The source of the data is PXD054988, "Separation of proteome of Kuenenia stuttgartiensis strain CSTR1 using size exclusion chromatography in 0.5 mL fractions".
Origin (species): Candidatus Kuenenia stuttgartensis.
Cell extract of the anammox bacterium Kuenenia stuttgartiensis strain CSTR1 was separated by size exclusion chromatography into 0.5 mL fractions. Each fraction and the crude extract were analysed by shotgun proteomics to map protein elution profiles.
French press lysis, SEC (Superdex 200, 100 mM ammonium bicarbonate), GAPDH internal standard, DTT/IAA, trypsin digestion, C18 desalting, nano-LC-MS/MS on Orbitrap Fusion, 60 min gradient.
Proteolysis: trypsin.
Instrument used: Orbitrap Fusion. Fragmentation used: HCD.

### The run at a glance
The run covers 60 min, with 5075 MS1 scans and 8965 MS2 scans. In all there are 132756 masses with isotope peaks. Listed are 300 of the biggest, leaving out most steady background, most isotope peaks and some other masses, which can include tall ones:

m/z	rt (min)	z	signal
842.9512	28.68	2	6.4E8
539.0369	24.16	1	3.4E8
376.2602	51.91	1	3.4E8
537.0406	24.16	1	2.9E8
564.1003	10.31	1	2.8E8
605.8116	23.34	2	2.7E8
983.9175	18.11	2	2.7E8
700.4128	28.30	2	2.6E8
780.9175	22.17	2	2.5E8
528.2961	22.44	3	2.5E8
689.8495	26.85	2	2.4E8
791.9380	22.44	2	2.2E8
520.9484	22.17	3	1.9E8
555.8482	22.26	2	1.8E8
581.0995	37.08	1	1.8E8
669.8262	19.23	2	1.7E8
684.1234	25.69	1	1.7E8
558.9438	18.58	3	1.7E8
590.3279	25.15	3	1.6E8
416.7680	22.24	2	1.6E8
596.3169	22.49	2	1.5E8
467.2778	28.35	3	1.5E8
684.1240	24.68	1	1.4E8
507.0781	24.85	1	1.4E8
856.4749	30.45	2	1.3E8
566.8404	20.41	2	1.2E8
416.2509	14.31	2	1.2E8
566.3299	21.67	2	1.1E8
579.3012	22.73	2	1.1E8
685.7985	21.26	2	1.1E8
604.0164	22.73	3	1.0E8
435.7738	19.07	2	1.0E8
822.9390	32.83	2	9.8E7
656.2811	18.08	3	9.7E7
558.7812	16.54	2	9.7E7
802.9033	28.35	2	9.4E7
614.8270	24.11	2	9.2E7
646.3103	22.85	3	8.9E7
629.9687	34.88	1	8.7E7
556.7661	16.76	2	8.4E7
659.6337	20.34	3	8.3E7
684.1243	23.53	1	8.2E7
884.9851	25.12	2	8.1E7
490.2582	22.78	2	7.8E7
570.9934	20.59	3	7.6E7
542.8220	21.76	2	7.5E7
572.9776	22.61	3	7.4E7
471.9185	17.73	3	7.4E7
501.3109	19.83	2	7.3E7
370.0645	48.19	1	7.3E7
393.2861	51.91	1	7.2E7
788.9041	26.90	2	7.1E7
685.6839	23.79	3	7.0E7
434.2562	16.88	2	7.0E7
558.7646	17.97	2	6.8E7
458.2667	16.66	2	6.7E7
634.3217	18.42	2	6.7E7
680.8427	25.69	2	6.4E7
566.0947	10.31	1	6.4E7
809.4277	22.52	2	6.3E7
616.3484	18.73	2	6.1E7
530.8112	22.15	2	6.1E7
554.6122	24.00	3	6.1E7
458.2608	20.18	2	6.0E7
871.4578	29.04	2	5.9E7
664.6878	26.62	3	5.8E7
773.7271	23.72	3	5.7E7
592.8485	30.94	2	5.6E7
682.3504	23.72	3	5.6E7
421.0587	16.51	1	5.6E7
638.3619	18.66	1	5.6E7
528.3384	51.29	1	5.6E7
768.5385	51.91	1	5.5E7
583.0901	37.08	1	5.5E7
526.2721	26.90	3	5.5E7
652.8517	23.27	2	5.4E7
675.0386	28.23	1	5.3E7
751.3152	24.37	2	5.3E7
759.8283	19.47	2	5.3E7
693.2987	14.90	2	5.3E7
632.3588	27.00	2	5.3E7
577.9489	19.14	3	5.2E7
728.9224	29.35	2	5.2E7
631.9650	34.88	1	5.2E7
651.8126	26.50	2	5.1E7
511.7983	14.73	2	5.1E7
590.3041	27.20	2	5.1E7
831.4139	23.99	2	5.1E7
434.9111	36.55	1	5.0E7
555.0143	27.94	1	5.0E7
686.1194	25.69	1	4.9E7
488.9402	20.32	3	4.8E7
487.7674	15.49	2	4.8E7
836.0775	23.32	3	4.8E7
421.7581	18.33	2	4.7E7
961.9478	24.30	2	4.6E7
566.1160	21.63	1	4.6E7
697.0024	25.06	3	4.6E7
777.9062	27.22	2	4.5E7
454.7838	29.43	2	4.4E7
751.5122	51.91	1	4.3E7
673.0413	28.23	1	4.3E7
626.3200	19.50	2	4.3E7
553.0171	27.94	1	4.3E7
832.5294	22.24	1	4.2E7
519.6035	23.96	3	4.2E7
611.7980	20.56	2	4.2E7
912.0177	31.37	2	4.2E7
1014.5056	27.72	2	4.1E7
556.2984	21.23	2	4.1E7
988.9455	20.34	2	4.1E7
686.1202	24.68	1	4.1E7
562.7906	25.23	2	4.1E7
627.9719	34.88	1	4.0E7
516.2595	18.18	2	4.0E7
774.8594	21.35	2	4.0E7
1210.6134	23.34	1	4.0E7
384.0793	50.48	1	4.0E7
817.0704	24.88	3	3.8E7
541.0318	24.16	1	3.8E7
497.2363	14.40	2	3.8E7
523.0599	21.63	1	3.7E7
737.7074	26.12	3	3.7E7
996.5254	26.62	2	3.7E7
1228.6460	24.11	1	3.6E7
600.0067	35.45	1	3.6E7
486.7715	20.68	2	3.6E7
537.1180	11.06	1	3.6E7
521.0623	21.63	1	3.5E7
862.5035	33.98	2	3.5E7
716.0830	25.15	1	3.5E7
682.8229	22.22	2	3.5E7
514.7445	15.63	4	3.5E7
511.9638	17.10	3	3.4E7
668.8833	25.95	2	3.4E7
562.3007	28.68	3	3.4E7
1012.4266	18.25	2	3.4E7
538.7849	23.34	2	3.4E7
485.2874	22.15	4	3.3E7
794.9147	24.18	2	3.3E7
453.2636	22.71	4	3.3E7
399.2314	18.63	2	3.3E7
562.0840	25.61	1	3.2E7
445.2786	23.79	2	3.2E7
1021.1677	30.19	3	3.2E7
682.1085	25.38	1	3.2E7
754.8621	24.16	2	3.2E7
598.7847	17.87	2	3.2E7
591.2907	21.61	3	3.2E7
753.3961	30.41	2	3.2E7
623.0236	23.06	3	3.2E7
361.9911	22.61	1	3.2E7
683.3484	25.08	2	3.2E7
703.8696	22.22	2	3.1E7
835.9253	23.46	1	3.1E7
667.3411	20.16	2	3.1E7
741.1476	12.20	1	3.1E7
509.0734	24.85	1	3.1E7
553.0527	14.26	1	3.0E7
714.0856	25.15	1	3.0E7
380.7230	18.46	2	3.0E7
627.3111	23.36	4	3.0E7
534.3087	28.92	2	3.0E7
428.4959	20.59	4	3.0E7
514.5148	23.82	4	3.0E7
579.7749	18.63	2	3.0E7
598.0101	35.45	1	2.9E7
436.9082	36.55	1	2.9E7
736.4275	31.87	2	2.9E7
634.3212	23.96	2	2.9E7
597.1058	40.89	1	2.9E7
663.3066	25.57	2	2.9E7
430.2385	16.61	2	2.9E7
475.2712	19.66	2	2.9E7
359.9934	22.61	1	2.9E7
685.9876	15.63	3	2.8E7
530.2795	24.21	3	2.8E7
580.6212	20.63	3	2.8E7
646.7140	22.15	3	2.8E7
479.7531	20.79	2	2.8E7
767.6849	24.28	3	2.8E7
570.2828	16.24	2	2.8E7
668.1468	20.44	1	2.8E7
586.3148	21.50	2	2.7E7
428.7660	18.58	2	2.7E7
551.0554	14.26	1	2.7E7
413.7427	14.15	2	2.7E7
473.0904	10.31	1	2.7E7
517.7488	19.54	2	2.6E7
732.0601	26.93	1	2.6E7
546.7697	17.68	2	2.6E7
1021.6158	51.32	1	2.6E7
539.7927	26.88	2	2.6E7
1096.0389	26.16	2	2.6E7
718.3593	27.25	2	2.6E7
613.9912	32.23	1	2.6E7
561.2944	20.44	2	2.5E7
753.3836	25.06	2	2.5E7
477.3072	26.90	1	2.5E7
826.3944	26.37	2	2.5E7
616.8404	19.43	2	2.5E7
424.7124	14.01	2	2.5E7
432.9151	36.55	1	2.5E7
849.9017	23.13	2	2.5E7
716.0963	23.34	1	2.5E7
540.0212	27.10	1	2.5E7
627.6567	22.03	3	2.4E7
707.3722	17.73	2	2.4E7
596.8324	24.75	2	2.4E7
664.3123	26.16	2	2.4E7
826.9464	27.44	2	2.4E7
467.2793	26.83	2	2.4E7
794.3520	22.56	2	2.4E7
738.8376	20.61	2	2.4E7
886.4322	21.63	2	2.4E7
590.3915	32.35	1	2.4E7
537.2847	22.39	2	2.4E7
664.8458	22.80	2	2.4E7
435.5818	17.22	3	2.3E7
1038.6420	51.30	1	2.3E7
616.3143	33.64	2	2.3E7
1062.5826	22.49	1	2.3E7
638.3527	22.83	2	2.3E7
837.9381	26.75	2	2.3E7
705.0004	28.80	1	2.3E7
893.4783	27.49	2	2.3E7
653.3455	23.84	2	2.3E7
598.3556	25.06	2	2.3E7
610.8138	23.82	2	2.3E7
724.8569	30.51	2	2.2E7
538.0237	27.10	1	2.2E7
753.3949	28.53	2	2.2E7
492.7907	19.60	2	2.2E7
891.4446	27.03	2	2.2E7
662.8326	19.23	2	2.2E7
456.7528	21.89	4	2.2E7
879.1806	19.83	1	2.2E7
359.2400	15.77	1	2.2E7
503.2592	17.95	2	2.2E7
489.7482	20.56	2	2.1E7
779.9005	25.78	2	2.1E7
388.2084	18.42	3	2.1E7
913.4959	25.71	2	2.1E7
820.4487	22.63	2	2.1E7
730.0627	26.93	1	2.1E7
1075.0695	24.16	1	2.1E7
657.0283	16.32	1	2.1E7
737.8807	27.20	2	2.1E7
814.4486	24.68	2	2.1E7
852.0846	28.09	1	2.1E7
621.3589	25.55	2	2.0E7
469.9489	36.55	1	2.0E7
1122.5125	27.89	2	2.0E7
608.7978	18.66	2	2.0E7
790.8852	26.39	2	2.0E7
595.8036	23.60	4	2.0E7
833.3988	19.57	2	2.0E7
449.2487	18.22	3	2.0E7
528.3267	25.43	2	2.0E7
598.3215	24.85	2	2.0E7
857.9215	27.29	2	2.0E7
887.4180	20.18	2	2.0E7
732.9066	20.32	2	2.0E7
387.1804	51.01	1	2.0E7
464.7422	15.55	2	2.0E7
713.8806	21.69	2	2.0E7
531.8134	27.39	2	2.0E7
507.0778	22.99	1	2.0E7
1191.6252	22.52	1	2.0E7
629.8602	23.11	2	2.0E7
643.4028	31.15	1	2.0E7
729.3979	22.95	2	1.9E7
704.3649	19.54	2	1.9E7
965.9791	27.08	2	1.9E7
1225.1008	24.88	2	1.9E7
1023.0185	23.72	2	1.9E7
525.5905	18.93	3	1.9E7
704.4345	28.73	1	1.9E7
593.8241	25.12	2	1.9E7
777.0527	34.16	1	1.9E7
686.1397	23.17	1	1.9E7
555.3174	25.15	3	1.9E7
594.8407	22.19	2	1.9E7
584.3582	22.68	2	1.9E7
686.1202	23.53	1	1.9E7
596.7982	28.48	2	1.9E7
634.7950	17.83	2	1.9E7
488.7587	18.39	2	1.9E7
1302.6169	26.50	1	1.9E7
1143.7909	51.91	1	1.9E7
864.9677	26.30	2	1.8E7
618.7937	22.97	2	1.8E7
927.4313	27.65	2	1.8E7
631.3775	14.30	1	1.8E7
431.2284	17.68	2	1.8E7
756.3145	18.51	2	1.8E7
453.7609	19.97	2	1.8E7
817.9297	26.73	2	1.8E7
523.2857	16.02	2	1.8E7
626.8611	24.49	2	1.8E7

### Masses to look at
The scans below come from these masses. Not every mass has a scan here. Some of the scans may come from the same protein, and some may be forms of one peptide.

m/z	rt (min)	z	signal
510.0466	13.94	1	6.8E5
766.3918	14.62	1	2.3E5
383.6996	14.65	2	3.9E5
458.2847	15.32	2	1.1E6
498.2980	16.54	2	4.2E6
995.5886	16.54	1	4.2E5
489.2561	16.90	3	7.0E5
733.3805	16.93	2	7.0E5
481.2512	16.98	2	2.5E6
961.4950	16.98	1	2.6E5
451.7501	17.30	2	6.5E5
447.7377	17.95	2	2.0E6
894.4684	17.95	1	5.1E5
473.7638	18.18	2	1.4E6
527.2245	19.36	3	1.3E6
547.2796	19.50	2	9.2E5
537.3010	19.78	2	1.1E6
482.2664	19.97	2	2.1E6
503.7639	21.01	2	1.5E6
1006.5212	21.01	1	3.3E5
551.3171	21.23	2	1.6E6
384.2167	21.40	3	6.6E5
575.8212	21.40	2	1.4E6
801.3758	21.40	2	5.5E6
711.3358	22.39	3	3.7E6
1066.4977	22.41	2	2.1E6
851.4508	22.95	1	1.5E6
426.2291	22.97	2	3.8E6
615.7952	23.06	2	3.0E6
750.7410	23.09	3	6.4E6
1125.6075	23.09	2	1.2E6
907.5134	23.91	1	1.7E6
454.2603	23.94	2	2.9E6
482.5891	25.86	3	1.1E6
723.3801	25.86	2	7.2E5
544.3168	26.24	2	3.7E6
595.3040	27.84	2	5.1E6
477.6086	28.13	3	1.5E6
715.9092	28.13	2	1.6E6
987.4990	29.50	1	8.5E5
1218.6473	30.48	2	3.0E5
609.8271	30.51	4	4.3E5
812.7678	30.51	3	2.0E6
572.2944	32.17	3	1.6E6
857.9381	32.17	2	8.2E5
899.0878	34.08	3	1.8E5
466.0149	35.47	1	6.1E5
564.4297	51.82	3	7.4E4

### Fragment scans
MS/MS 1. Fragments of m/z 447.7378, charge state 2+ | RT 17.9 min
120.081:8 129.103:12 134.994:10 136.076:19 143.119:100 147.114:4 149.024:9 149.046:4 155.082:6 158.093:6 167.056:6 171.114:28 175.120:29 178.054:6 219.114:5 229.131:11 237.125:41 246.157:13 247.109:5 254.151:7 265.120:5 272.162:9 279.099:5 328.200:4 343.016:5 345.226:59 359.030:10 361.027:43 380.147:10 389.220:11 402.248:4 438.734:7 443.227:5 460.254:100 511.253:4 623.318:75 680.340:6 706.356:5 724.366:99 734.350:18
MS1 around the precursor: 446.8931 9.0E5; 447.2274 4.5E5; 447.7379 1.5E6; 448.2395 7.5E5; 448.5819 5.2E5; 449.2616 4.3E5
Possible identities:
1. GLTYDVAR (0.99)
Interpreted peaks:
- imm(Y), 136.076
- a2, 143.119
- y1-NH3, 158.093
- b2, 171.114
- y1, 175.120
- y2-NH3, 229.131
- int. TY-CO, 237.125
- y2, 246.157
- int. TY-H2O, 247.109
- b3-H2O, 254.151
- int. TY, 265.120
- b3, 272.162
- int. YD, 279.099
- y3-NH3, 328.200
- y3, 345.226
- int. TYD, 380.147
- parent-H2O 2+, 438.734
- y4-NH3, 443.227
- y4, 460.254
- y5, 623.318
- y6-H2O, 706.356
- y6, 724.366

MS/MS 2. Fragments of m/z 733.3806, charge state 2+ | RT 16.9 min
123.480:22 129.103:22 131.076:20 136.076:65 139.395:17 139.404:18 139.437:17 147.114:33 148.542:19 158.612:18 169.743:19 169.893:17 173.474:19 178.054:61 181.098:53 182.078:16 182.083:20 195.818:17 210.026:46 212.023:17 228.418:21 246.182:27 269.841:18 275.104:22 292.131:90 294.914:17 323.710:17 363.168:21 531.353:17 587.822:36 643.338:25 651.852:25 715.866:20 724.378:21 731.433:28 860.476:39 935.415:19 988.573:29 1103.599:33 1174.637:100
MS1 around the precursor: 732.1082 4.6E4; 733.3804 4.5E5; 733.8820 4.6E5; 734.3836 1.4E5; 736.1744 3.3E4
Possible identities:
1. YQADKEAELATVK (0.99)
Interpreted peaks:
- y1-H2O, 129.103
- imm(Y), 136.076
- y1, 147.114
- y2, 246.182
- b2-NH3, 275.104
- b2, 292.131
- b3, 363.168
- y5, 531.353
- y11 2+, 587.822
- y12-NH3 2+, 643.338
- y12 2+, 651.852
- parent-H2O 2+, 724.378
- y7, 731.433
- y8, 860.476
- b8, 935.415
- y9, 988.573
- y10, 1103.599
- y11, 1174.637

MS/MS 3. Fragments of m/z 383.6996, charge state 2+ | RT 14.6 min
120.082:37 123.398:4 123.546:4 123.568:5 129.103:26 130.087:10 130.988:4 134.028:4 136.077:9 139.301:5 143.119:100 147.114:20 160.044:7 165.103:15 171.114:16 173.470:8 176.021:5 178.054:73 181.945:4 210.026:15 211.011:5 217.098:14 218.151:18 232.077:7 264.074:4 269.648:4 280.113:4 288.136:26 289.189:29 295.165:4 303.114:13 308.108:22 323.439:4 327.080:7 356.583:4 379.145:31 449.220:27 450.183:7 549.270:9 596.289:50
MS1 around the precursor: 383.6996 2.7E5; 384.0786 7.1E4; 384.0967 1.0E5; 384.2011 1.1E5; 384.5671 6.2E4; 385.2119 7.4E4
Possible identities:
1. AVFC(+57.02)AAK (0.99)
Interpreted peaks:
- imm(F), 120.082
- y1-H2O, 129.103
- y1-NH3, 130.087
- a2, 143.119
- y1, 147.114
- b2, 171.114
- y2, 218.151
- int. C(+57.02)A, 232.077
- int. FC(+57.02)-CO, 280.113
- y3, 289.189
- int. C(+57.02)AA, 303.114
- int. FC(+57.02), 308.108
- int. FC(+57.02)A, 379.145
- y4, 449.220
- int. FC(+57.02)AA, 450.183
- y5, 596.289

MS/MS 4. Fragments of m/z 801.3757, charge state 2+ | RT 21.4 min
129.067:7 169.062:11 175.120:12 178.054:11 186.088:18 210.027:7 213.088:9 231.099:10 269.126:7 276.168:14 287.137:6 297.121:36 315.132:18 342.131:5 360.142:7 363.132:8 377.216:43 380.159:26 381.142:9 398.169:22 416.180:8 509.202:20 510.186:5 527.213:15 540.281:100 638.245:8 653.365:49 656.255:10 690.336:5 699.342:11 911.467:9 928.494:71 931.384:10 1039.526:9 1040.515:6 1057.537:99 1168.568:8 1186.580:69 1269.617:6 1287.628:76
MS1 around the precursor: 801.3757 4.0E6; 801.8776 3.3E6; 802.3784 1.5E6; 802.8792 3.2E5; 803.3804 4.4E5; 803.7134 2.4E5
Possible identities:
1. EGQTEEQFIYTTR (0.99)
Interpreted peaks:
- b2-H2O, 169.062
- y1, 175.120
- int. GQ, 186.088
- int. TE-H2O, 213.088
- int. TE, 231.099
- y2, 276.168
- a3, 287.137
- b3-H2O, 297.121
- b3, 315.132
- int. TEE-H2O, 342.131
- int. TEE, 360.142
- y3, 377.216
- b4-H2O, 398.169
- b4, 416.180
- b5-H2O, 527.213
- y4, 540.281
- y5, 653.365
- b6-H2O, 656.255
- y11-H2O 2+, 699.342
- y7-NH3, 911.467
- y7, 928.494
- b8-H2O, 931.384
- y8-H2O, 1039.526
- y8-NH3, 1040.515
- y8, 1057.537
- y9-H2O, 1168.568
- y9, 1186.580
- y10-H2O, 1269.617
- y10, 1287.628

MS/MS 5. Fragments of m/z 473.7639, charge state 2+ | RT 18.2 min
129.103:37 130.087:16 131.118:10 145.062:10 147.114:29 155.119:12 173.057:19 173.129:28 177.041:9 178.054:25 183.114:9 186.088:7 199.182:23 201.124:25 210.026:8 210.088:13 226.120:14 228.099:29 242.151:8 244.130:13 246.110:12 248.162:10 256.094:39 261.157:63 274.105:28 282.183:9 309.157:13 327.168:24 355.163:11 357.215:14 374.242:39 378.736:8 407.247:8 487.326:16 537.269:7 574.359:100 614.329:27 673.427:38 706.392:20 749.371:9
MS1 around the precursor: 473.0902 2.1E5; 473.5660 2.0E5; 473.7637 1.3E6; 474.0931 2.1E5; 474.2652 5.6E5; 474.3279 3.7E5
Possible identities:
1. DGTVSIINK (0.99)
Interpreted peaks:
- y1-H2O, 129.103
- y1-NH3, 130.087
- a2, 145.062
- y1, 147.114
- b2, 173.057
- int. TV-CO, 173.129
- int. TV-H2O, 183.114
- int. TV, 201.124
- y2-NH3, 244.130
- a3, 246.110
- b3-H2O, 256.094
- y2, 261.157
- b3, 274.105
- b4-H2O, 355.163
- y3-NH3, 357.215
- y3, 374.242
- y7-H2O 2+, 378.736
- y8-H2O 2+, 407.247
- y4, 487.326
- y5, 574.359
- y6, 673.427

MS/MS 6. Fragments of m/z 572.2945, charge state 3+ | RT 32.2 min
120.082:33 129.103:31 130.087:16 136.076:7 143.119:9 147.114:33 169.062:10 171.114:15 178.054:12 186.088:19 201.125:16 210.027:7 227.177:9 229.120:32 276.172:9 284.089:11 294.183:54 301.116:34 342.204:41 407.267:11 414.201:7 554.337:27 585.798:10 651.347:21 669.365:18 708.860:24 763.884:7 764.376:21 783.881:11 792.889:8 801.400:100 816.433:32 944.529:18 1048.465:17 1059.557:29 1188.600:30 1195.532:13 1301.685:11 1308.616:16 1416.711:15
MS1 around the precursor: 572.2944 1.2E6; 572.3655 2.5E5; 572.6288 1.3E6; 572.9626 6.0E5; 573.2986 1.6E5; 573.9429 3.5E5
Possible identities:
1. IGQDLEDKFDFLFK (0.99)
Interpreted peaks:
- imm(F), 120.082
- y1-H2O, 129.103
- y1-NH3, 130.087
- a2, 143.119
- y1, 147.114
- b2, 171.114
- int. GQ, 186.088
- int. DL-CO, 201.125
- int. DL, 229.120
- y2-H2O, 276.172
- y2, 294.183
- int. GQD, 301.116
- y3, 407.267
- b4, 414.201
- y4, 554.337
- y9-H2O 2+, 585.798
- y10 2+, 651.347
- y5, 669.365
- y11 2+, 708.860
- y12-H2O 2+, 763.884
- y12-NH3 2+, 764.376
- y13-NH3 2+, 792.889
- y13 2+, 801.400
- y6, 816.433
- y7, 944.529
- y8, 1059.557
- y9, 1188.600
- y10, 1301.685
- b11, 1308.616
- y11, 1416.711

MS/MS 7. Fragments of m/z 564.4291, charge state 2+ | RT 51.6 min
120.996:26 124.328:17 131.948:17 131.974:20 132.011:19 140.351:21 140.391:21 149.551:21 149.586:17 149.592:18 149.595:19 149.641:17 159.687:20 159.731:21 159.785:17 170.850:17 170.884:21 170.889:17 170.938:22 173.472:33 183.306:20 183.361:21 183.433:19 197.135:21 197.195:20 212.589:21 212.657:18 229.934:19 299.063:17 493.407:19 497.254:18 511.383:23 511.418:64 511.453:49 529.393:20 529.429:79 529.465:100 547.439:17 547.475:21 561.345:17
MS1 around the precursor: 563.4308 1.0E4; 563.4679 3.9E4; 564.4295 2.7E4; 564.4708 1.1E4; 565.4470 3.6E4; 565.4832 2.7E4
Possible identities: no confident match

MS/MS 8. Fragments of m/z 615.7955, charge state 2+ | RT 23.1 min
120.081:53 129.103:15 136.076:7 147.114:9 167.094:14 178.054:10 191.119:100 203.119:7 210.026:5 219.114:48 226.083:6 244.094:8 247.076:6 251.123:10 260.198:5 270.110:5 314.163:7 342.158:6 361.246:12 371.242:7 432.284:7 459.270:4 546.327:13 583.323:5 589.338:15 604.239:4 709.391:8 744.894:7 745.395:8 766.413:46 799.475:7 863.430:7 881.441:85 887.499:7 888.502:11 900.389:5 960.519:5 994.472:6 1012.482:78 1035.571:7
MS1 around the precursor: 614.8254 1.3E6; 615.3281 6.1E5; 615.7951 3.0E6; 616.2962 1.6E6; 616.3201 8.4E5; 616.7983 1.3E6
Possible identities:
1. AFMDGYNATLK (0.99)
Interpreted peaks:
- imm(F), 120.081
- y1-H2O, 129.103
- imm(Y), 136.076
- y1, 147.114
- a2, 191.119
- b2, 219.114
- int. MD, 247.076
- y2, 260.198
- y3, 361.246
- y4, 432.284
- y5, 546.327
- y6, 709.391
- y7, 766.413
- y8-H2O, 863.430
- y8, 881.441
- y9-H2O, 994.472
- y9, 1012.482

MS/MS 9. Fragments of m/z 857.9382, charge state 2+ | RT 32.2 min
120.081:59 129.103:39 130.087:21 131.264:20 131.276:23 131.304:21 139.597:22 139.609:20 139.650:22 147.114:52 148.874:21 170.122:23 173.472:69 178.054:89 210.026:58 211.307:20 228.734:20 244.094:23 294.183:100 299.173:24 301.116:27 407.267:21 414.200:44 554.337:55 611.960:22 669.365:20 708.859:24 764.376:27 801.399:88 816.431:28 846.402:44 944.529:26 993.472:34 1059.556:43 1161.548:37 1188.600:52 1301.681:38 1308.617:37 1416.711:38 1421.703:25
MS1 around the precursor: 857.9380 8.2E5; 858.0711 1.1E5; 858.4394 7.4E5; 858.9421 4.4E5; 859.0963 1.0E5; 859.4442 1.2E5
The same neutral mass as scan 6, in a different charge state and at about the same time. The peaks in common include that scan's y6, y7, y8, y9, y10, y11, y11 2+ and y13 2+.
Possible identities:
1. IGQDLEDKFDFLFK (0.99)
Interpreted peaks:
- imm(F), 120.081
- y1-H2O, 129.103
- y1-NH3, 130.087
- y1, 147.114
- int. QD, 244.094
- y2, 294.183
- b3, 299.173
- int. GQD, 301.116
- y3, 407.267
- b4, 414.200
- y4, 554.337
- y5, 669.365
- y11 2+, 708.859
- y12-NH3 2+, 764.376
- y13 2+, 801.399
- y6, 816.431
- y7, 944.529
- y8, 1059.556
- b10, 1161.548
- y9, 1188.600
- y10, 1301.681
- b11, 1308.617
- y11, 1416.711
- b12, 1421.703

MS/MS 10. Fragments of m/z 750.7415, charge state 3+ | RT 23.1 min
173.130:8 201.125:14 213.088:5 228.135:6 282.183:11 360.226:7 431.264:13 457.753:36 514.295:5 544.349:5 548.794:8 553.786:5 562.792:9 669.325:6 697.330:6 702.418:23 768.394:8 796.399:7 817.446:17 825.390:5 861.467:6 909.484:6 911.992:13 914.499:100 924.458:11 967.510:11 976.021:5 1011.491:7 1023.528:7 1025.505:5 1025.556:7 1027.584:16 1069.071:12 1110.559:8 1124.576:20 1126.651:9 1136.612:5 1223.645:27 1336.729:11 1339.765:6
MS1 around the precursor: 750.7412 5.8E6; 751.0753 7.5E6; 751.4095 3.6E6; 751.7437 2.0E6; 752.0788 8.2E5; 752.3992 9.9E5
Possible identities:
1. ISVQTGTSHGGVVLPDGTIANVK (0.99)
Interpreted peaks:
- a2, 173.130
- b2, 201.125
- int. PD, 213.088
- int. VQ, 228.135
- b3-H2O, 282.183
- y3, 360.226
- y4, 431.264
- y9 2+, 457.753
- y10 2+, 514.295
- y5, 544.349
- b12-H2O 2+, 553.786
- b12 2+, 562.792
- y7, 702.418
- y8, 817.446
- y18 2+, 861.467
- y19 2+, 911.992
- y9, 914.499
- y20-NH3 2+, 967.510
- y20 2+, 976.021
- b11, 1025.505
- y21 2+, 1025.556
- y10, 1027.584
- y22 2+, 1069.071
- b12, 1124.576
- y11, 1126.651
- b13, 1223.645
- b14, 1336.729
- y14, 1339.765

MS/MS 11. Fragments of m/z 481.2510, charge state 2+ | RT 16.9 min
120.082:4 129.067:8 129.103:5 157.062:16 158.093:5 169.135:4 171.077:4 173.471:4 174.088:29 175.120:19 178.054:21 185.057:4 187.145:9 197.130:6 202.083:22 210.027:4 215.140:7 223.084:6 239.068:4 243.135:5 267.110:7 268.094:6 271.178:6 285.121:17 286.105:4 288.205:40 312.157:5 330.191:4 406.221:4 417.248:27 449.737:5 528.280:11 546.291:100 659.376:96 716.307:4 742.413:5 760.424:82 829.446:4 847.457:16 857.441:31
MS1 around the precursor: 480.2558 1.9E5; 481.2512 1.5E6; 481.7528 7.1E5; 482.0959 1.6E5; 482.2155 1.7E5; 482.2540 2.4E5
Possible identities:
1. NSTIEELR (0.99)
Interpreted peaks:
- y1-NH3, 158.093
- a2, 174.088
- y1, 175.120
- b2-NH3, 185.057
- int. TI-CO, 187.145
- int. TI-H2O, 197.130
- b2, 202.083
- int. TI, 215.140
- int. IE, 243.135
- y2-NH3, 271.178
- b3-H2O, 285.121
- b3-NH3, 286.105
- y2, 288.205
- y5 2+, 330.191
- y3, 417.248
- y4-H2O, 528.280
- y4, 546.291
- y5, 659.376
- y6-H2O, 742.413
- y6, 760.424
- y7-H2O, 829.446
- y7, 847.457

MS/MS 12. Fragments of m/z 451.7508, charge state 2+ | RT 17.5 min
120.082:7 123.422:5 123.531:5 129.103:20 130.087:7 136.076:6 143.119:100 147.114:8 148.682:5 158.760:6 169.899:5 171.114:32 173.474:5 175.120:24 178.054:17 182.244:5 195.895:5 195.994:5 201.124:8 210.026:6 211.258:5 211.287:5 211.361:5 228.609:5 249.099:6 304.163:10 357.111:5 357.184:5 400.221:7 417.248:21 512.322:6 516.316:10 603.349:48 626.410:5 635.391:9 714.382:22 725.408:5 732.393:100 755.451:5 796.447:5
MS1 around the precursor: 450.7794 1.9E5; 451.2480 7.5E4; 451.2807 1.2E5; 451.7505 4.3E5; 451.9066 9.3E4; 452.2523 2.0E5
Possible identities:
1. AVESVLER (0.99)
Interpreted peaks:
- a2, 143.119
- b2, 171.114
- y1, 175.120
- y2, 304.163
- y3-NH3, 400.221
- y3, 417.248
- y4, 516.316
- y5, 603.349
- y6-H2O, 714.382
- y6, 732.393

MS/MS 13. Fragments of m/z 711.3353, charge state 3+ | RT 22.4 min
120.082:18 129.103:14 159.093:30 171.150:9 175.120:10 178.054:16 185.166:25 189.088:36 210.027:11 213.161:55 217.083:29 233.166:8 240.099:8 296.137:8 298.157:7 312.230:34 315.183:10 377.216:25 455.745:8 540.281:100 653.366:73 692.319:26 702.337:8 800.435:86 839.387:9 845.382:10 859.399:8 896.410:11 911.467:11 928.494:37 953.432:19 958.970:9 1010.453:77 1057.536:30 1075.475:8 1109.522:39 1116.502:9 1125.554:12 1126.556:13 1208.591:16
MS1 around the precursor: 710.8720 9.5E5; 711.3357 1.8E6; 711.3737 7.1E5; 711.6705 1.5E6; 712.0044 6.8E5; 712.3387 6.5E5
Against scan 4, this peptide measures about 530.25 Da heavier. Shared peaks include that scan's y1, y3, y4, y5, y7 and y8. Shifted by that mass: that scan's b3 to 845.382 (b7 here).
Possible identities:
1. SEWKEGQTEEQFIYTTR (0.99)
Interpreted peaks:
- imm(F), 120.082
- imm(W), 159.093
- y1, 175.120
- a2, 189.088
- b2, 217.083
- int. WK, 315.183
- y3, 377.216
- y7-H2O 2+, 455.745
- y4, 540.281
- y5, 653.366
- y6, 800.435
- b7, 845.382
- y7-NH3, 911.467
- y7, 928.494
- y8, 1057.536
- b9, 1075.475

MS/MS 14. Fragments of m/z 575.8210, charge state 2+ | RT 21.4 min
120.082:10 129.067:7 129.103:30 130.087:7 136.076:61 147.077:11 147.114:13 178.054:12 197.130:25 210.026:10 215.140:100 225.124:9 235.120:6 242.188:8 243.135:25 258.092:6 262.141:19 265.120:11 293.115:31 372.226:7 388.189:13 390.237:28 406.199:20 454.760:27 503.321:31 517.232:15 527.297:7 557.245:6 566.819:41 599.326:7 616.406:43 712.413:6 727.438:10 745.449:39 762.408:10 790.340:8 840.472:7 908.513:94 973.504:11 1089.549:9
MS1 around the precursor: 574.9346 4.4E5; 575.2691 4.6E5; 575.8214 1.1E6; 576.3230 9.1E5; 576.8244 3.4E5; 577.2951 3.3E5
Possible identities:
1. EIYELLKDK (0.99)
Interpreted peaks:
- y1-H2O, 129.103
- y1-NH3, 130.087
- imm(Y), 136.076
- y1, 147.114
- a2, 215.140
- b2-H2O, 225.124
- int. LK, 242.188
- b2, 243.135
- y2, 262.141
- int. YE-CO, 265.120
- int. YE, 293.115
- y3-H2O, 372.226
- b3-H2O, 388.189
- y3, 390.237
- b3, 406.199
- y7 2+, 454.760
- y4, 503.321
- b4-H2O, 517.232
- parent-H2O 2+, 566.819
- y5, 616.406
- y6-H2O, 727.438
- y6, 745.449
- y7, 908.513

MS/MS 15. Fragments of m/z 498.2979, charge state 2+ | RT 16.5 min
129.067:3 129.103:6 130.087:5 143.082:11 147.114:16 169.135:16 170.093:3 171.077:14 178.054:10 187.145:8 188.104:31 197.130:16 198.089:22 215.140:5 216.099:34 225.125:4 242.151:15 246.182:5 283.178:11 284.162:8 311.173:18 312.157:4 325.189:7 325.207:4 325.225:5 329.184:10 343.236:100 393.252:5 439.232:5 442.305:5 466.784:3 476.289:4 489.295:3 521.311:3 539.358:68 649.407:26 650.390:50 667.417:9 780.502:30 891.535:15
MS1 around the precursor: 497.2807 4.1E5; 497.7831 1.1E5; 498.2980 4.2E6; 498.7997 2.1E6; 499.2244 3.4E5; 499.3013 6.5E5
Possible identities:
1. NTIQPVPVK (0.99)
Interpreted peaks:
- y1-H2O, 129.103
- y1-NH3, 130.087
- y1, 147.114
- int. PV-CO, 169.135
- int. TI-CO, 187.145
- a2, 188.104
- int. PV, 197.130
- b2-H2O, 198.089
- int. TI, 215.140
- b2, 216.099
- int. IQ, 242.151
- y2, 246.182
- b3-H2O, 311.173
- b3-NH3, 312.157
- int. QPV, 325.189
- y3-H2O, 325.225
- b3, 329.184
- y3, 343.236
- int. PVPV, 393.252
- b4-H2O, 439.232
- y4, 442.305
- parent-H2O 2+, 489.295
- y5, 539.358
- y6-NH3, 650.390
- y6, 667.417
- y7, 780.502

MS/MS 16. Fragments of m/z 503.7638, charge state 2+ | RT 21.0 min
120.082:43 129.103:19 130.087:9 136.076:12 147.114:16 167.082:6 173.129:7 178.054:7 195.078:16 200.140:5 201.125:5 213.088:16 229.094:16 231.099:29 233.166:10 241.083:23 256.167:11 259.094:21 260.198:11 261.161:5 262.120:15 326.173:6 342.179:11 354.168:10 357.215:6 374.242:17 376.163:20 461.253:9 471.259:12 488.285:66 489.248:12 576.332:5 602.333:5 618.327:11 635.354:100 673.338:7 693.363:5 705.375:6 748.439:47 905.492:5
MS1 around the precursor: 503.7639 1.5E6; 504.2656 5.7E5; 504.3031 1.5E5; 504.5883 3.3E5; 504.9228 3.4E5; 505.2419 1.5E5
Possible identities:
1. EELFNNIK (0.99)
Interpreted peaks:
- imm(F), 120.082
- y1-H2O, 129.103
- y1-NH3, 130.087
- y1, 147.114
- int. NN, 229.094
- a2, 231.099
- int. LF-CO, 233.166
- b2-H2O, 241.083
- b2, 259.094
- y2, 260.198
- int. LF, 261.161
- int. FN, 262.120
- int. NNI, 342.179
- b3-H2O, 354.168
- y3-NH3, 357.215
- y3, 374.242
- int. FNN, 376.163
- y4-NH3, 471.259
- y4, 488.285
- int. LFNN, 489.248
- y5-NH3, 618.327
- y5, 635.354
- y6, 748.439

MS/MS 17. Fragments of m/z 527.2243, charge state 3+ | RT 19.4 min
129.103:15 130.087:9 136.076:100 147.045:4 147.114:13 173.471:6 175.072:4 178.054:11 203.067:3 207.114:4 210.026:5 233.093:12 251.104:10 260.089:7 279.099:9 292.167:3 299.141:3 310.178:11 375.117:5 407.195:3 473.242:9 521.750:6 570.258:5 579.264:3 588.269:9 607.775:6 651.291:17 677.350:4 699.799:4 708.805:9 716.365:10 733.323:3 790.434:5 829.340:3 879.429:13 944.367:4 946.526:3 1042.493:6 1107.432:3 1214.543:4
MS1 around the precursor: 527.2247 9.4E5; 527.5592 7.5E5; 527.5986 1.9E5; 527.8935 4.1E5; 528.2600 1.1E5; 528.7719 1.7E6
Possible identities: none found

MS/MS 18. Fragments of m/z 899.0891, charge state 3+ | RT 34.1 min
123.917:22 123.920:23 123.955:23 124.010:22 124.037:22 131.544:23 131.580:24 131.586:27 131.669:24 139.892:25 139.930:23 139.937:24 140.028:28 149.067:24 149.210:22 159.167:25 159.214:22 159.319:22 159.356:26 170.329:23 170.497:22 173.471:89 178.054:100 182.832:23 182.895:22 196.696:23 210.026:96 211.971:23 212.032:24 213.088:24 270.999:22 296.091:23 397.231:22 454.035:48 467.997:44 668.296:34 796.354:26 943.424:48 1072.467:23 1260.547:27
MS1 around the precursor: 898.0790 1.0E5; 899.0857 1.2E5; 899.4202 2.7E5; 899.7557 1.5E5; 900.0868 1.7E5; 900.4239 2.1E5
Possible identities:
1. GTTEGLIFGVPDFTSTEFQSSMTDK (0.60)
Interpreted peaks:
- y6, 668.296
- y7, 796.354
- y8, 943.424
- y9, 1072.467
- y11, 1260.547

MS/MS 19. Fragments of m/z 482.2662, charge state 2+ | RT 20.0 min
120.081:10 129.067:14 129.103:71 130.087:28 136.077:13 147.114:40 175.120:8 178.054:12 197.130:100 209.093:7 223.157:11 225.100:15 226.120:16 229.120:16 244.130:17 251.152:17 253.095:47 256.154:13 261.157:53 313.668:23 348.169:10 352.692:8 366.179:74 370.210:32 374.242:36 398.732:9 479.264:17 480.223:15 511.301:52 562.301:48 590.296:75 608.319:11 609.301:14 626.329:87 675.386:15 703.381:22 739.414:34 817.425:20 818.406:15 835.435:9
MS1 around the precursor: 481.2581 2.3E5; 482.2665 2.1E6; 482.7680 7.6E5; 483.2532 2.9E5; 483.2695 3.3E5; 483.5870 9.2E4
Possible identities:
1. (-17.03)-QIIDHINK (0.99)
Interpreted peaks:
- y1-H2O, 129.103
- y1-NH3, 130.087
- y1, 147.114
- a2, 197.130
- int. HI-CO, 223.157
- int. DH-CO, 225.100
- int. ID, 229.120
- y2-NH3, 244.130
- int. HI, 251.152
- int. DH, 253.095
- y4 2+, 256.154
- y2, 261.157
- y5 2+, 313.668
- int. IDH, 366.179
- y6 2+, 370.210
- y3, 374.242
- int. IIDH, 479.264
- int. DHIN, 480.223
- y4, 511.301
- a5, 562.301
- b5, 590.296
- y5-H2O, 608.319
- y5-NH3, 609.301
- y5, 626.329
- a6, 675.386
- b6, 703.381
- y6, 739.414
- b7, 817.425

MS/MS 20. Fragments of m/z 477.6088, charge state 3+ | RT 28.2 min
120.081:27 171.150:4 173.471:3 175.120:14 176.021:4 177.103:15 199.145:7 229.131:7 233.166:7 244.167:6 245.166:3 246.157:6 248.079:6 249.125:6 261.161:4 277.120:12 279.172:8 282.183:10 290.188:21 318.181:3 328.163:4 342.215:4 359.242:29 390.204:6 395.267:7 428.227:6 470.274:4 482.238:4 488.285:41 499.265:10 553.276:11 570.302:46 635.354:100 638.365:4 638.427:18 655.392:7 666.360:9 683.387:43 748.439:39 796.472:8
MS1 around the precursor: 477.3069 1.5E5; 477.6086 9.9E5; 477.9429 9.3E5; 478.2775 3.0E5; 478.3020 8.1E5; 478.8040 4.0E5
Possible identities:
1. KNNAAAIIFEIAR (0.99)
Interpreted peaks:
- imm(F), 120.081
- y1, 175.120
- y2-NH3, 229.131
- int. IF-CO, 233.166
- y2, 246.157
- int. FE-CO, 249.125
- int. IF, 261.161
- int. FE, 277.120
- y5 2+, 318.181
- int. NAAA, 328.163
- y3-NH3, 342.215
- y3, 359.242
- int. IFE, 390.204
- b4, 428.227
- y4-H2O, 470.274
- b5-NH3, 482.238
- y4, 488.285
- b5, 499.265
- b6-NH3, 553.276
- b6, 570.302
- y5, 635.354
- a7, 655.392
- b7-NH3, 666.360
- b7, 683.387
- y6, 748.439
- b8, 796.472

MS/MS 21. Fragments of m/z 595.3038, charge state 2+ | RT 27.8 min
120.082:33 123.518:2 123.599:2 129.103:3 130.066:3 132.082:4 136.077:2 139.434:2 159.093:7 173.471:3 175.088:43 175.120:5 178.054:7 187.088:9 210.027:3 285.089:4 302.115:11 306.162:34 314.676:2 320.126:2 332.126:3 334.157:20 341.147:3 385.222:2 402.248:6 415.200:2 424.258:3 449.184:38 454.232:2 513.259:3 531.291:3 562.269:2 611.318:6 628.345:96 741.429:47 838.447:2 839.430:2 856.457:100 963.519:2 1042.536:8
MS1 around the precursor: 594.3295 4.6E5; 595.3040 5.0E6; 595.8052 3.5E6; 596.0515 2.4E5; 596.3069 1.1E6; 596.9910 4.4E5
Possible identities:
1. FWDLPENIR (0.99)
Interpreted peaks:
- imm(F), 120.082
- imm(W), 159.093
- y1, 175.120
- int. WD, 302.115
- a2, 306.162
- y5 2+, 314.676
- b2, 334.157
- int. PEN, 341.147
- y3-NH3, 385.222
- y3, 402.248
- int. WDL, 415.200
- b3, 449.184
- int. LPEN, 454.232
- y8-NH3 2+, 513.259
- y4, 531.291
- b4, 562.269
- y5-NH3, 611.318
- y5, 628.345
- y6, 741.429
- y7-H2O, 838.447
- y7-NH3, 839.430
- y7, 856.457
- y8, 1042.536

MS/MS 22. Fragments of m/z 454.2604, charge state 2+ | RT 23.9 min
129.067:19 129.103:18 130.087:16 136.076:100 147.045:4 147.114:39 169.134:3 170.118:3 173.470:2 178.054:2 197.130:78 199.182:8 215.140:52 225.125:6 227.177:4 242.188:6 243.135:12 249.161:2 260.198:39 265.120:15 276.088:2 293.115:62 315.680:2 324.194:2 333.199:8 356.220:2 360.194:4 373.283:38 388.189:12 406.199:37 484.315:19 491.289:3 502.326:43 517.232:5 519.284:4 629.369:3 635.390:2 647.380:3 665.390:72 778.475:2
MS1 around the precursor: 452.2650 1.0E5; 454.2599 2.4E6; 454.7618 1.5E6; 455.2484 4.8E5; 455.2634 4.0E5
Compared with scan 14, the neutral mass is about 243.12 Da lighter. Shared peaks include scan 14's b2, b3 and y1. Shifted by that mass, divided by the ion's charge: that scan's y4 to 260.198 (y2 here), y5 to 373.283 (y3 here), y6 to 502.326 (y4 here), y7 to 665.390 (y5 here), y7 2+ to 333.199 (y5 2+ here).
Possible identities:
1. EIYELLK (0.99)
Interpreted peaks:
- y1-H2O, 129.103
- y1-NH3, 130.087
- imm(Y), 136.076
- y1, 147.114
- int. LL-CO, 199.182
- a2, 215.140
- b2-H2O, 225.125
- int. LL, 227.177
- y2-H2O, 242.188
- b2, 243.135
- y2, 260.198
- int. YE-CO, 265.120
- int. YE, 293.115
- y5-H2O 2+, 324.194
- y5 2+, 333.199
- int. ELL, 356.220
- y3, 373.283
- b3-H2O, 388.189
- b3, 406.199
- y4-H2O, 484.315
- y4, 502.326
- b4-H2O, 517.232
- int. IYEL, 519.284
- y5-H2O, 647.380
- y5, 665.390
- y6, 778.475

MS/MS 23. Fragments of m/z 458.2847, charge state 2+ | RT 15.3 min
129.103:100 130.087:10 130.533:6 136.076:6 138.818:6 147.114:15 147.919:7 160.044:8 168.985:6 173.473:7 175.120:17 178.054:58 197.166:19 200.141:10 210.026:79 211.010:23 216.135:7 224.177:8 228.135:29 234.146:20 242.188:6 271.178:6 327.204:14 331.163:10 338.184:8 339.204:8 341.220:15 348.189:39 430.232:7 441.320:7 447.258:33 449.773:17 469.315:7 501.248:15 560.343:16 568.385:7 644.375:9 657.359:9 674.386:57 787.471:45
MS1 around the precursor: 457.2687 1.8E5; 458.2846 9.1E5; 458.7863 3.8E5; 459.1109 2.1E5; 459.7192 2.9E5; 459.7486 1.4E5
Possible identities:
1. KLNIVNSK (0.99)
Interpreted peaks:
- y1-H2O, 129.103
- y1-NH3, 130.087
- y1, 147.114
- int. LN-CO, 200.141
- y2-H2O, 216.135
- b2-H2O, 224.177
- int. LN, 228.135
- y2, 234.146
- b2, 242.188
- int. NIV, 327.204
- y3-NH3, 331.163
- b3-NH3, 339.204
- int. LNI, 341.220
- y3, 348.189
- y4-NH3, 430.232
- a4, 441.320
- y4, 447.258
- parent-NH3 2+, 449.773
- b4, 469.315
- y5, 560.343
- b5, 568.385
- y6-NH3, 657.359
- y6, 674.386
- y7, 787.471

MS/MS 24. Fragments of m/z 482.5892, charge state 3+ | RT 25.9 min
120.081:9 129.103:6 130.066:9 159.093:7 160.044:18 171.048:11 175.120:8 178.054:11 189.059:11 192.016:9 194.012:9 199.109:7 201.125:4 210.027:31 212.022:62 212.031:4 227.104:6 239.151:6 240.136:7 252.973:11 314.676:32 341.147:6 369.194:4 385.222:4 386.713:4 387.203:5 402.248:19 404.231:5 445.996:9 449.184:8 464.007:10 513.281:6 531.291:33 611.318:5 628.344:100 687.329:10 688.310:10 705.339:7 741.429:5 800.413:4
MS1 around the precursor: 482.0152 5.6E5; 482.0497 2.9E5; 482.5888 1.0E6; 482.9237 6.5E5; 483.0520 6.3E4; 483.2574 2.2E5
Compared with scan 21, the neutral mass is about 256.15 Da heavier. Shared peaks include scan 21's y1, y3, y4, y5, y5 2+ and y6. Moved by the same mass: that scan's b3 to 705.339 (b5 here).
Possible identities:
1. QKFWDLPENIR (0.99)
Interpreted peaks:
- imm(F), 120.081
- imm(W), 159.093
- y1, 175.120
- int. PE-CO, 199.109
- int. PE, 227.104
- b2-H2O, 239.151
- b2-NH3, 240.136
- y5 2+, 314.676
- int. PEN, 341.147
- y3-NH3, 385.222
- b3-NH3, 387.203
- y3, 402.248
- b3, 404.231
- int. FWD, 449.184
- y4-H2O, 513.281
- y4, 531.291
- y5-NH3, 611.318
- y5, 628.344
- b5-H2O, 687.329
- b5-NH3, 688.310
- b5, 705.339
- y6, 741.429
- b6-H2O, 800.413

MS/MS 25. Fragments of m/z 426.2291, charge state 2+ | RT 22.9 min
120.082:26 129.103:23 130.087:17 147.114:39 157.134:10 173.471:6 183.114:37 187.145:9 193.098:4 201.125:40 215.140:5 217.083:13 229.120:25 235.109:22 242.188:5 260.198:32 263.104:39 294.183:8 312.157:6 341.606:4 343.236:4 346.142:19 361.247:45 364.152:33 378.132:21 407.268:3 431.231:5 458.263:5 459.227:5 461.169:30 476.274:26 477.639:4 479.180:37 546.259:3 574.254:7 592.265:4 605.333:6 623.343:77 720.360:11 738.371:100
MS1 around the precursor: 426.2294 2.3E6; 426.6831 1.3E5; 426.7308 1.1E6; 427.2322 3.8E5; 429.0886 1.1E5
Possible identities:
1. LDFDTLK (0.99)
Interpreted peaks:
- imm(F), 120.082
- y1-H2O, 129.103
- y1-NH3, 130.087
- y1, 147.114
- int. TL-CO, 187.145
- a2, 201.125
- int. TL, 215.140
- int. DT, 217.083
- b2, 229.120
- int. DF-CO, 235.109
- y2-H2O, 242.188
- y2, 260.198
- int. DF, 263.104
- y3-H2O, 343.236
- int. FDT-H2O, 346.142
- y3, 361.247
- int. FDT, 364.152
- int. DFD, 378.132
- y4-H2O, 458.263
- y4, 476.274
- int. DFDT, 479.180
- b5-H2O, 574.254
- b5, 592.265
- y5-H2O, 605.333
- y5, 623.343
- y6-H2O, 720.360
- y6, 738.371

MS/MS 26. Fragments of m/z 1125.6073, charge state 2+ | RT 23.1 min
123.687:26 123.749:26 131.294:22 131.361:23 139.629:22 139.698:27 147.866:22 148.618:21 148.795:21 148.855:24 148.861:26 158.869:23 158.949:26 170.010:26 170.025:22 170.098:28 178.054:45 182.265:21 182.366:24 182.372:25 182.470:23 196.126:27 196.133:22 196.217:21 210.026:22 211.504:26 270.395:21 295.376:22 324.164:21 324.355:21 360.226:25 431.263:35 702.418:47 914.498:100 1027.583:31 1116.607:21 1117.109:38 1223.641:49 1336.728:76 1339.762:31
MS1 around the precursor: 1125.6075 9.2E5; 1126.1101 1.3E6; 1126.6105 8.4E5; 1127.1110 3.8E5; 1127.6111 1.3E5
The same neutral mass as scan 10, at another charge and at about the same time. The peaks in common include scan 10's b13, b14, y3, y4, y7, y9, y10 and y14.
Possible identities:
1. ISVQTGTSHGGVVLPDGTIANVK (0.90)
Interpreted peaks:
- y3, 360.226
- y4, 431.263
- y7, 702.418
- y9, 914.498
- y10, 1027.583
- parent-H2O 2+, 1116.607
- parent-NH3 2+, 1117.109
- b13, 1223.641
- b14, 1336.728
- y14, 1339.762

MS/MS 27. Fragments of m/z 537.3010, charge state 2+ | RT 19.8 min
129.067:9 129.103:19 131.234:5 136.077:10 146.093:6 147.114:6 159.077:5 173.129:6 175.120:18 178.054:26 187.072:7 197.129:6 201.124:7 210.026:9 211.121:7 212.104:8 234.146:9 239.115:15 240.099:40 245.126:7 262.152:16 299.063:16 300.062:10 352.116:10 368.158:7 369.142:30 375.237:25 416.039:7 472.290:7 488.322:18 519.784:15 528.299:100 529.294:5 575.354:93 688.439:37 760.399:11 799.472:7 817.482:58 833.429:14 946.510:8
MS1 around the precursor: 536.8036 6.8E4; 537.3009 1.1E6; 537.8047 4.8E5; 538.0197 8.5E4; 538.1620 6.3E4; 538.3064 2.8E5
Possible identities:
1. QQEISIISR (0.99)
Interpreted peaks:
- int. IS-CO, 173.129
- y1, 175.120
- int. IS, 201.124
- b2-H2O, 239.115
- b2-NH3, 240.099
- y2-NH3, 245.126
- y2, 262.152
- b3-H2O, 368.158
- b3-NH3, 369.142
- y3, 375.237
- y4, 488.322
- parent-H2O 2+, 528.299
- y5, 575.354
- y6, 688.439
- y7-H2O, 799.472
- y7, 817.482

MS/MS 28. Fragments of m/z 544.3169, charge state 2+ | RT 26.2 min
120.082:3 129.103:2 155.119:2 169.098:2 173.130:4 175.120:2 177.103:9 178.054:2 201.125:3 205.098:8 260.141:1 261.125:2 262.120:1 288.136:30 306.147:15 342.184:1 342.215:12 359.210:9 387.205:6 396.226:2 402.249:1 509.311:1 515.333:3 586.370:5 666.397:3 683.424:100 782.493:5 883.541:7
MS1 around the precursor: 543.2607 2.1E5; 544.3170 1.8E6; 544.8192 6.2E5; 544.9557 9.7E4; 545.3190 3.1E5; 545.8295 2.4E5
Possible identities:
1. GFTVPAINIR (0.99)
Interpreted peaks:
- imm(F), 120.082
- int. PA, 169.098
- int. TV-CO, 173.130
- y1, 175.120
- a2, 177.103
- int. TV, 201.125
- b2, 205.098
- b3-H2O, 288.136
- b3, 306.147
- y6 2+, 342.215
- b4-H2O, 387.205
- int. PAIN, 396.226
- y3, 402.249
- int. PAINI, 509.311
- y4, 515.333
- y5, 586.370
- y6-NH3, 666.397
- y6, 683.424
- y7, 782.493
- y8, 883.541

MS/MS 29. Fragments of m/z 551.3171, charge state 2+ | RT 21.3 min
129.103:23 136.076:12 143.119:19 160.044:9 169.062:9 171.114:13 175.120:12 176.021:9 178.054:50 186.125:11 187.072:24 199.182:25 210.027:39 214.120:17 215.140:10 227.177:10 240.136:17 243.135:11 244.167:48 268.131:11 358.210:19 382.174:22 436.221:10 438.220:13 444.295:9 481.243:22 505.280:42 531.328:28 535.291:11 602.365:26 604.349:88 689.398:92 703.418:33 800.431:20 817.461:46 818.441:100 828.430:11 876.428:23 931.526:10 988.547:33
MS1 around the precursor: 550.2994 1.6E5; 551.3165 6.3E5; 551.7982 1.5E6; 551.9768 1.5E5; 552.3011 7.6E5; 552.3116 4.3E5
Possible identities:
1. K(+42.01)IESAKDLR (0.70)
2. (+42.01)-KIESAKDLR (0.30)
Localization is not certain.
Interpreted peaks (first sequence):
- a1, 143.119
- y1, 175.120
- y4, 531.328
- y5, 602.365
- y6, 689.398
- y7-H2O, 800.431
- y7, 818.441
- y8, 931.526

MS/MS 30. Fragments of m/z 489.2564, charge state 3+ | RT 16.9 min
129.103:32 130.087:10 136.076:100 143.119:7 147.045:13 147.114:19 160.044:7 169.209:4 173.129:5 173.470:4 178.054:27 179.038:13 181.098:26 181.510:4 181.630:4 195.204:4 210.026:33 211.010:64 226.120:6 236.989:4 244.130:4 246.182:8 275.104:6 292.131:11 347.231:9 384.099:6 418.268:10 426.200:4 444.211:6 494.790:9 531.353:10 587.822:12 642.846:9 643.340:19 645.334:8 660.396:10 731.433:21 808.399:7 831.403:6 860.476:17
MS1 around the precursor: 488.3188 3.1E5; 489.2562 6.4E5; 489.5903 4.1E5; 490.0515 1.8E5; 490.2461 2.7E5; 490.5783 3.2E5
Same neutral mass as scan 2, in a different charge state and at about the same time. Shared peaks include that scan's b2, y1, y2, y5, y7, y8 and y11 2+.
Possible identities:
1. YQADKEAELATVK (0.99)
Interpreted peaks:
- y1-H2O, 129.103
- y1-NH3, 130.087
- imm(Y), 136.076
- y1, 147.114
- int. DK, 244.130
- y2, 246.182
- b2-NH3, 275.104
- b2, 292.131
- y3, 347.231
- y4, 418.268
- int. ADKE, 444.211
- y9 2+, 494.790
- y5, 531.353
- y11 2+, 587.822
- y12-H2O 2+, 642.846
- y12-NH3 2+, 643.340
- y6, 660.396
- y7, 731.433
- y8, 860.476

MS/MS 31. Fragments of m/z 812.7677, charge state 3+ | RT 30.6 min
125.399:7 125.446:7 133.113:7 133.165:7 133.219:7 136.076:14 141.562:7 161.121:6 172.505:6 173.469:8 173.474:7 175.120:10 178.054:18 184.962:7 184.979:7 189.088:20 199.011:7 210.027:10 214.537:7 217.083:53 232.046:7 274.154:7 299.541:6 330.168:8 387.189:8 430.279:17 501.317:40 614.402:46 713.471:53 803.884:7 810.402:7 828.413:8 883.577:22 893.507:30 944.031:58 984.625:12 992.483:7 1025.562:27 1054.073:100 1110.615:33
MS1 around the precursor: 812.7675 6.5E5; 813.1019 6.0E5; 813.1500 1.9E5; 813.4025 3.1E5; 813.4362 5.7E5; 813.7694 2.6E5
Possible identities:
1. SEIGYTGQRPAEYTAVVLAAAIR (0.99)
Interpreted peaks:
- imm(Y), 136.076
- y1, 175.120
- a2, 189.088
- b2, 217.083
- b3, 330.168
- b4, 387.189
- y4, 430.279
- y5, 501.317
- y6, 614.402
- y7, 713.471
- b15-H2O 2+, 803.884
- y9, 883.577
- y17 2+, 893.507
- y18 2+, 944.031
- y10, 984.625
- b9, 992.483
- y19 2+, 1025.562
- y20 2+, 1054.073
- y21 2+, 1110.615

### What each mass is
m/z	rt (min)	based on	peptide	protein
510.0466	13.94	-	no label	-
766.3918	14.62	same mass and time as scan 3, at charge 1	AVFC(+57.02)AAK	fba
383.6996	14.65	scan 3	AVFC(+57.02)AAK	fba
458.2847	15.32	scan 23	KLNIVNSK	fba
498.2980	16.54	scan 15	NTIQPVPVK	fba
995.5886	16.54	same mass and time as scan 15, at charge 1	NTIQPVPVK	fba
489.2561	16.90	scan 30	YQADKEAELATVK	fba
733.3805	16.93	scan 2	YQADKEAELATVK	fba
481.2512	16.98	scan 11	NSTIEELR	fba
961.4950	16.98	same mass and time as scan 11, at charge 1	NSTIEELR	fba
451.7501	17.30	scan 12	AVESVLER	dnaB
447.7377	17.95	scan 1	GLTYDVAR	fba
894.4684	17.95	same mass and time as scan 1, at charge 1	GLTYDVAR	fba
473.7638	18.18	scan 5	DGTVSIINK	fba
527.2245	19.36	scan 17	no label	-
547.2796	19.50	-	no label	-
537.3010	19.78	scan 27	QQEISIISR	dnaB
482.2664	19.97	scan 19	(-17.03)-QIIDHINK	naxS
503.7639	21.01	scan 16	EELFNNIK	fba
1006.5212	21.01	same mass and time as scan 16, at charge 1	EELFNNIK	fba
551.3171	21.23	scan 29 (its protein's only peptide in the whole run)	K(+42.01)IESAKDLR (site uncertain)	Diversity-generating retroelement protein bAvd family protein (Q1PVU0) (rests on one peptide)
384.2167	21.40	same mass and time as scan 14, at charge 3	EIYELLKDK	fba
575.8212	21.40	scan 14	EIYELLKDK	fba
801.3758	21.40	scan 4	EGQTEEQFIYTTR	fba
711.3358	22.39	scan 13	SEWKEGQTEEQFIYTTR	fba
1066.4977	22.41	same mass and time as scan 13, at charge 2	SEWKEGQTEEQFIYTTR	fba
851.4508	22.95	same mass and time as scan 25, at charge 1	LDFDTLK	fba
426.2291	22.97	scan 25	LDFDTLK	fba
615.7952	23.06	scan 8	AFMDGYNATLK	fba
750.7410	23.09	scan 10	ISVQTGTSHGGVVLPDGTIANVK	fba
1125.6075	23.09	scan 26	ISVQTGTSHGGVVLPDGTIANVK	fba
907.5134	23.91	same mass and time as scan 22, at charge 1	EIYELLK	fba
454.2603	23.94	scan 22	EIYELLK	fba
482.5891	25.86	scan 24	QKFWDLPENIR	fba
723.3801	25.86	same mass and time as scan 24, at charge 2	QKFWDLPENIR	fba
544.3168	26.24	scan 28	GFTVPAINIR	fba
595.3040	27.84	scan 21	FWDLPENIR	fba
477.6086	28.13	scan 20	KNNAAAIIFEIAR	fba
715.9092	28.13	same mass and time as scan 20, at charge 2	KNNAAAIIFEIAR	fba
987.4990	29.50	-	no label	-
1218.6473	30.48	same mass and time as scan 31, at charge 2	SEIGYTGQRPAEYTAVVLAAAIR	fba
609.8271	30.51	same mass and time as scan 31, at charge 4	SEIGYTGQRPAEYTAVVLAAAIR	fba
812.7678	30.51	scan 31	SEIGYTGQRPAEYTAVVLAAAIR	fba
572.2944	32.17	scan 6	IGQDLEDKFDFLFK	fba
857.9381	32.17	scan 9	IGQDLEDKFDFLFK	fba
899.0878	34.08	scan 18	GTTEGLIFGVPDFTSTEFQSSMTDK (uncertain)	naxS, if the peptide is right
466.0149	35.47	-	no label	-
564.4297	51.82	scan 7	no label	-

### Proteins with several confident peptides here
- Scans 1, 2, 3, 4, 5, 6, 8, 9, 10, 11, 13, 14, 15, 16, 20, 21, 22, 23, 24, 25, 26, 28, 30 and 31: 21 peptides of Putative fructose-biphosphate aldolase (fba, Q1PYR9, Kuenenia stuttgartiensis). These scans cover residues 7-14, 22-30, 89-149, 170-182, 252-270, 282-311, 373-381, 384-400, 409-419, 422-443 and 448-456 of its 462 residues.
- Scans 12 and 27: 2 peptides of Replicative DNA helicase (dnaB, Q1Q7I3, Kuenenia stuttgartiensis). These scans cover residues 2-9 and 337-345 of its 447 residues.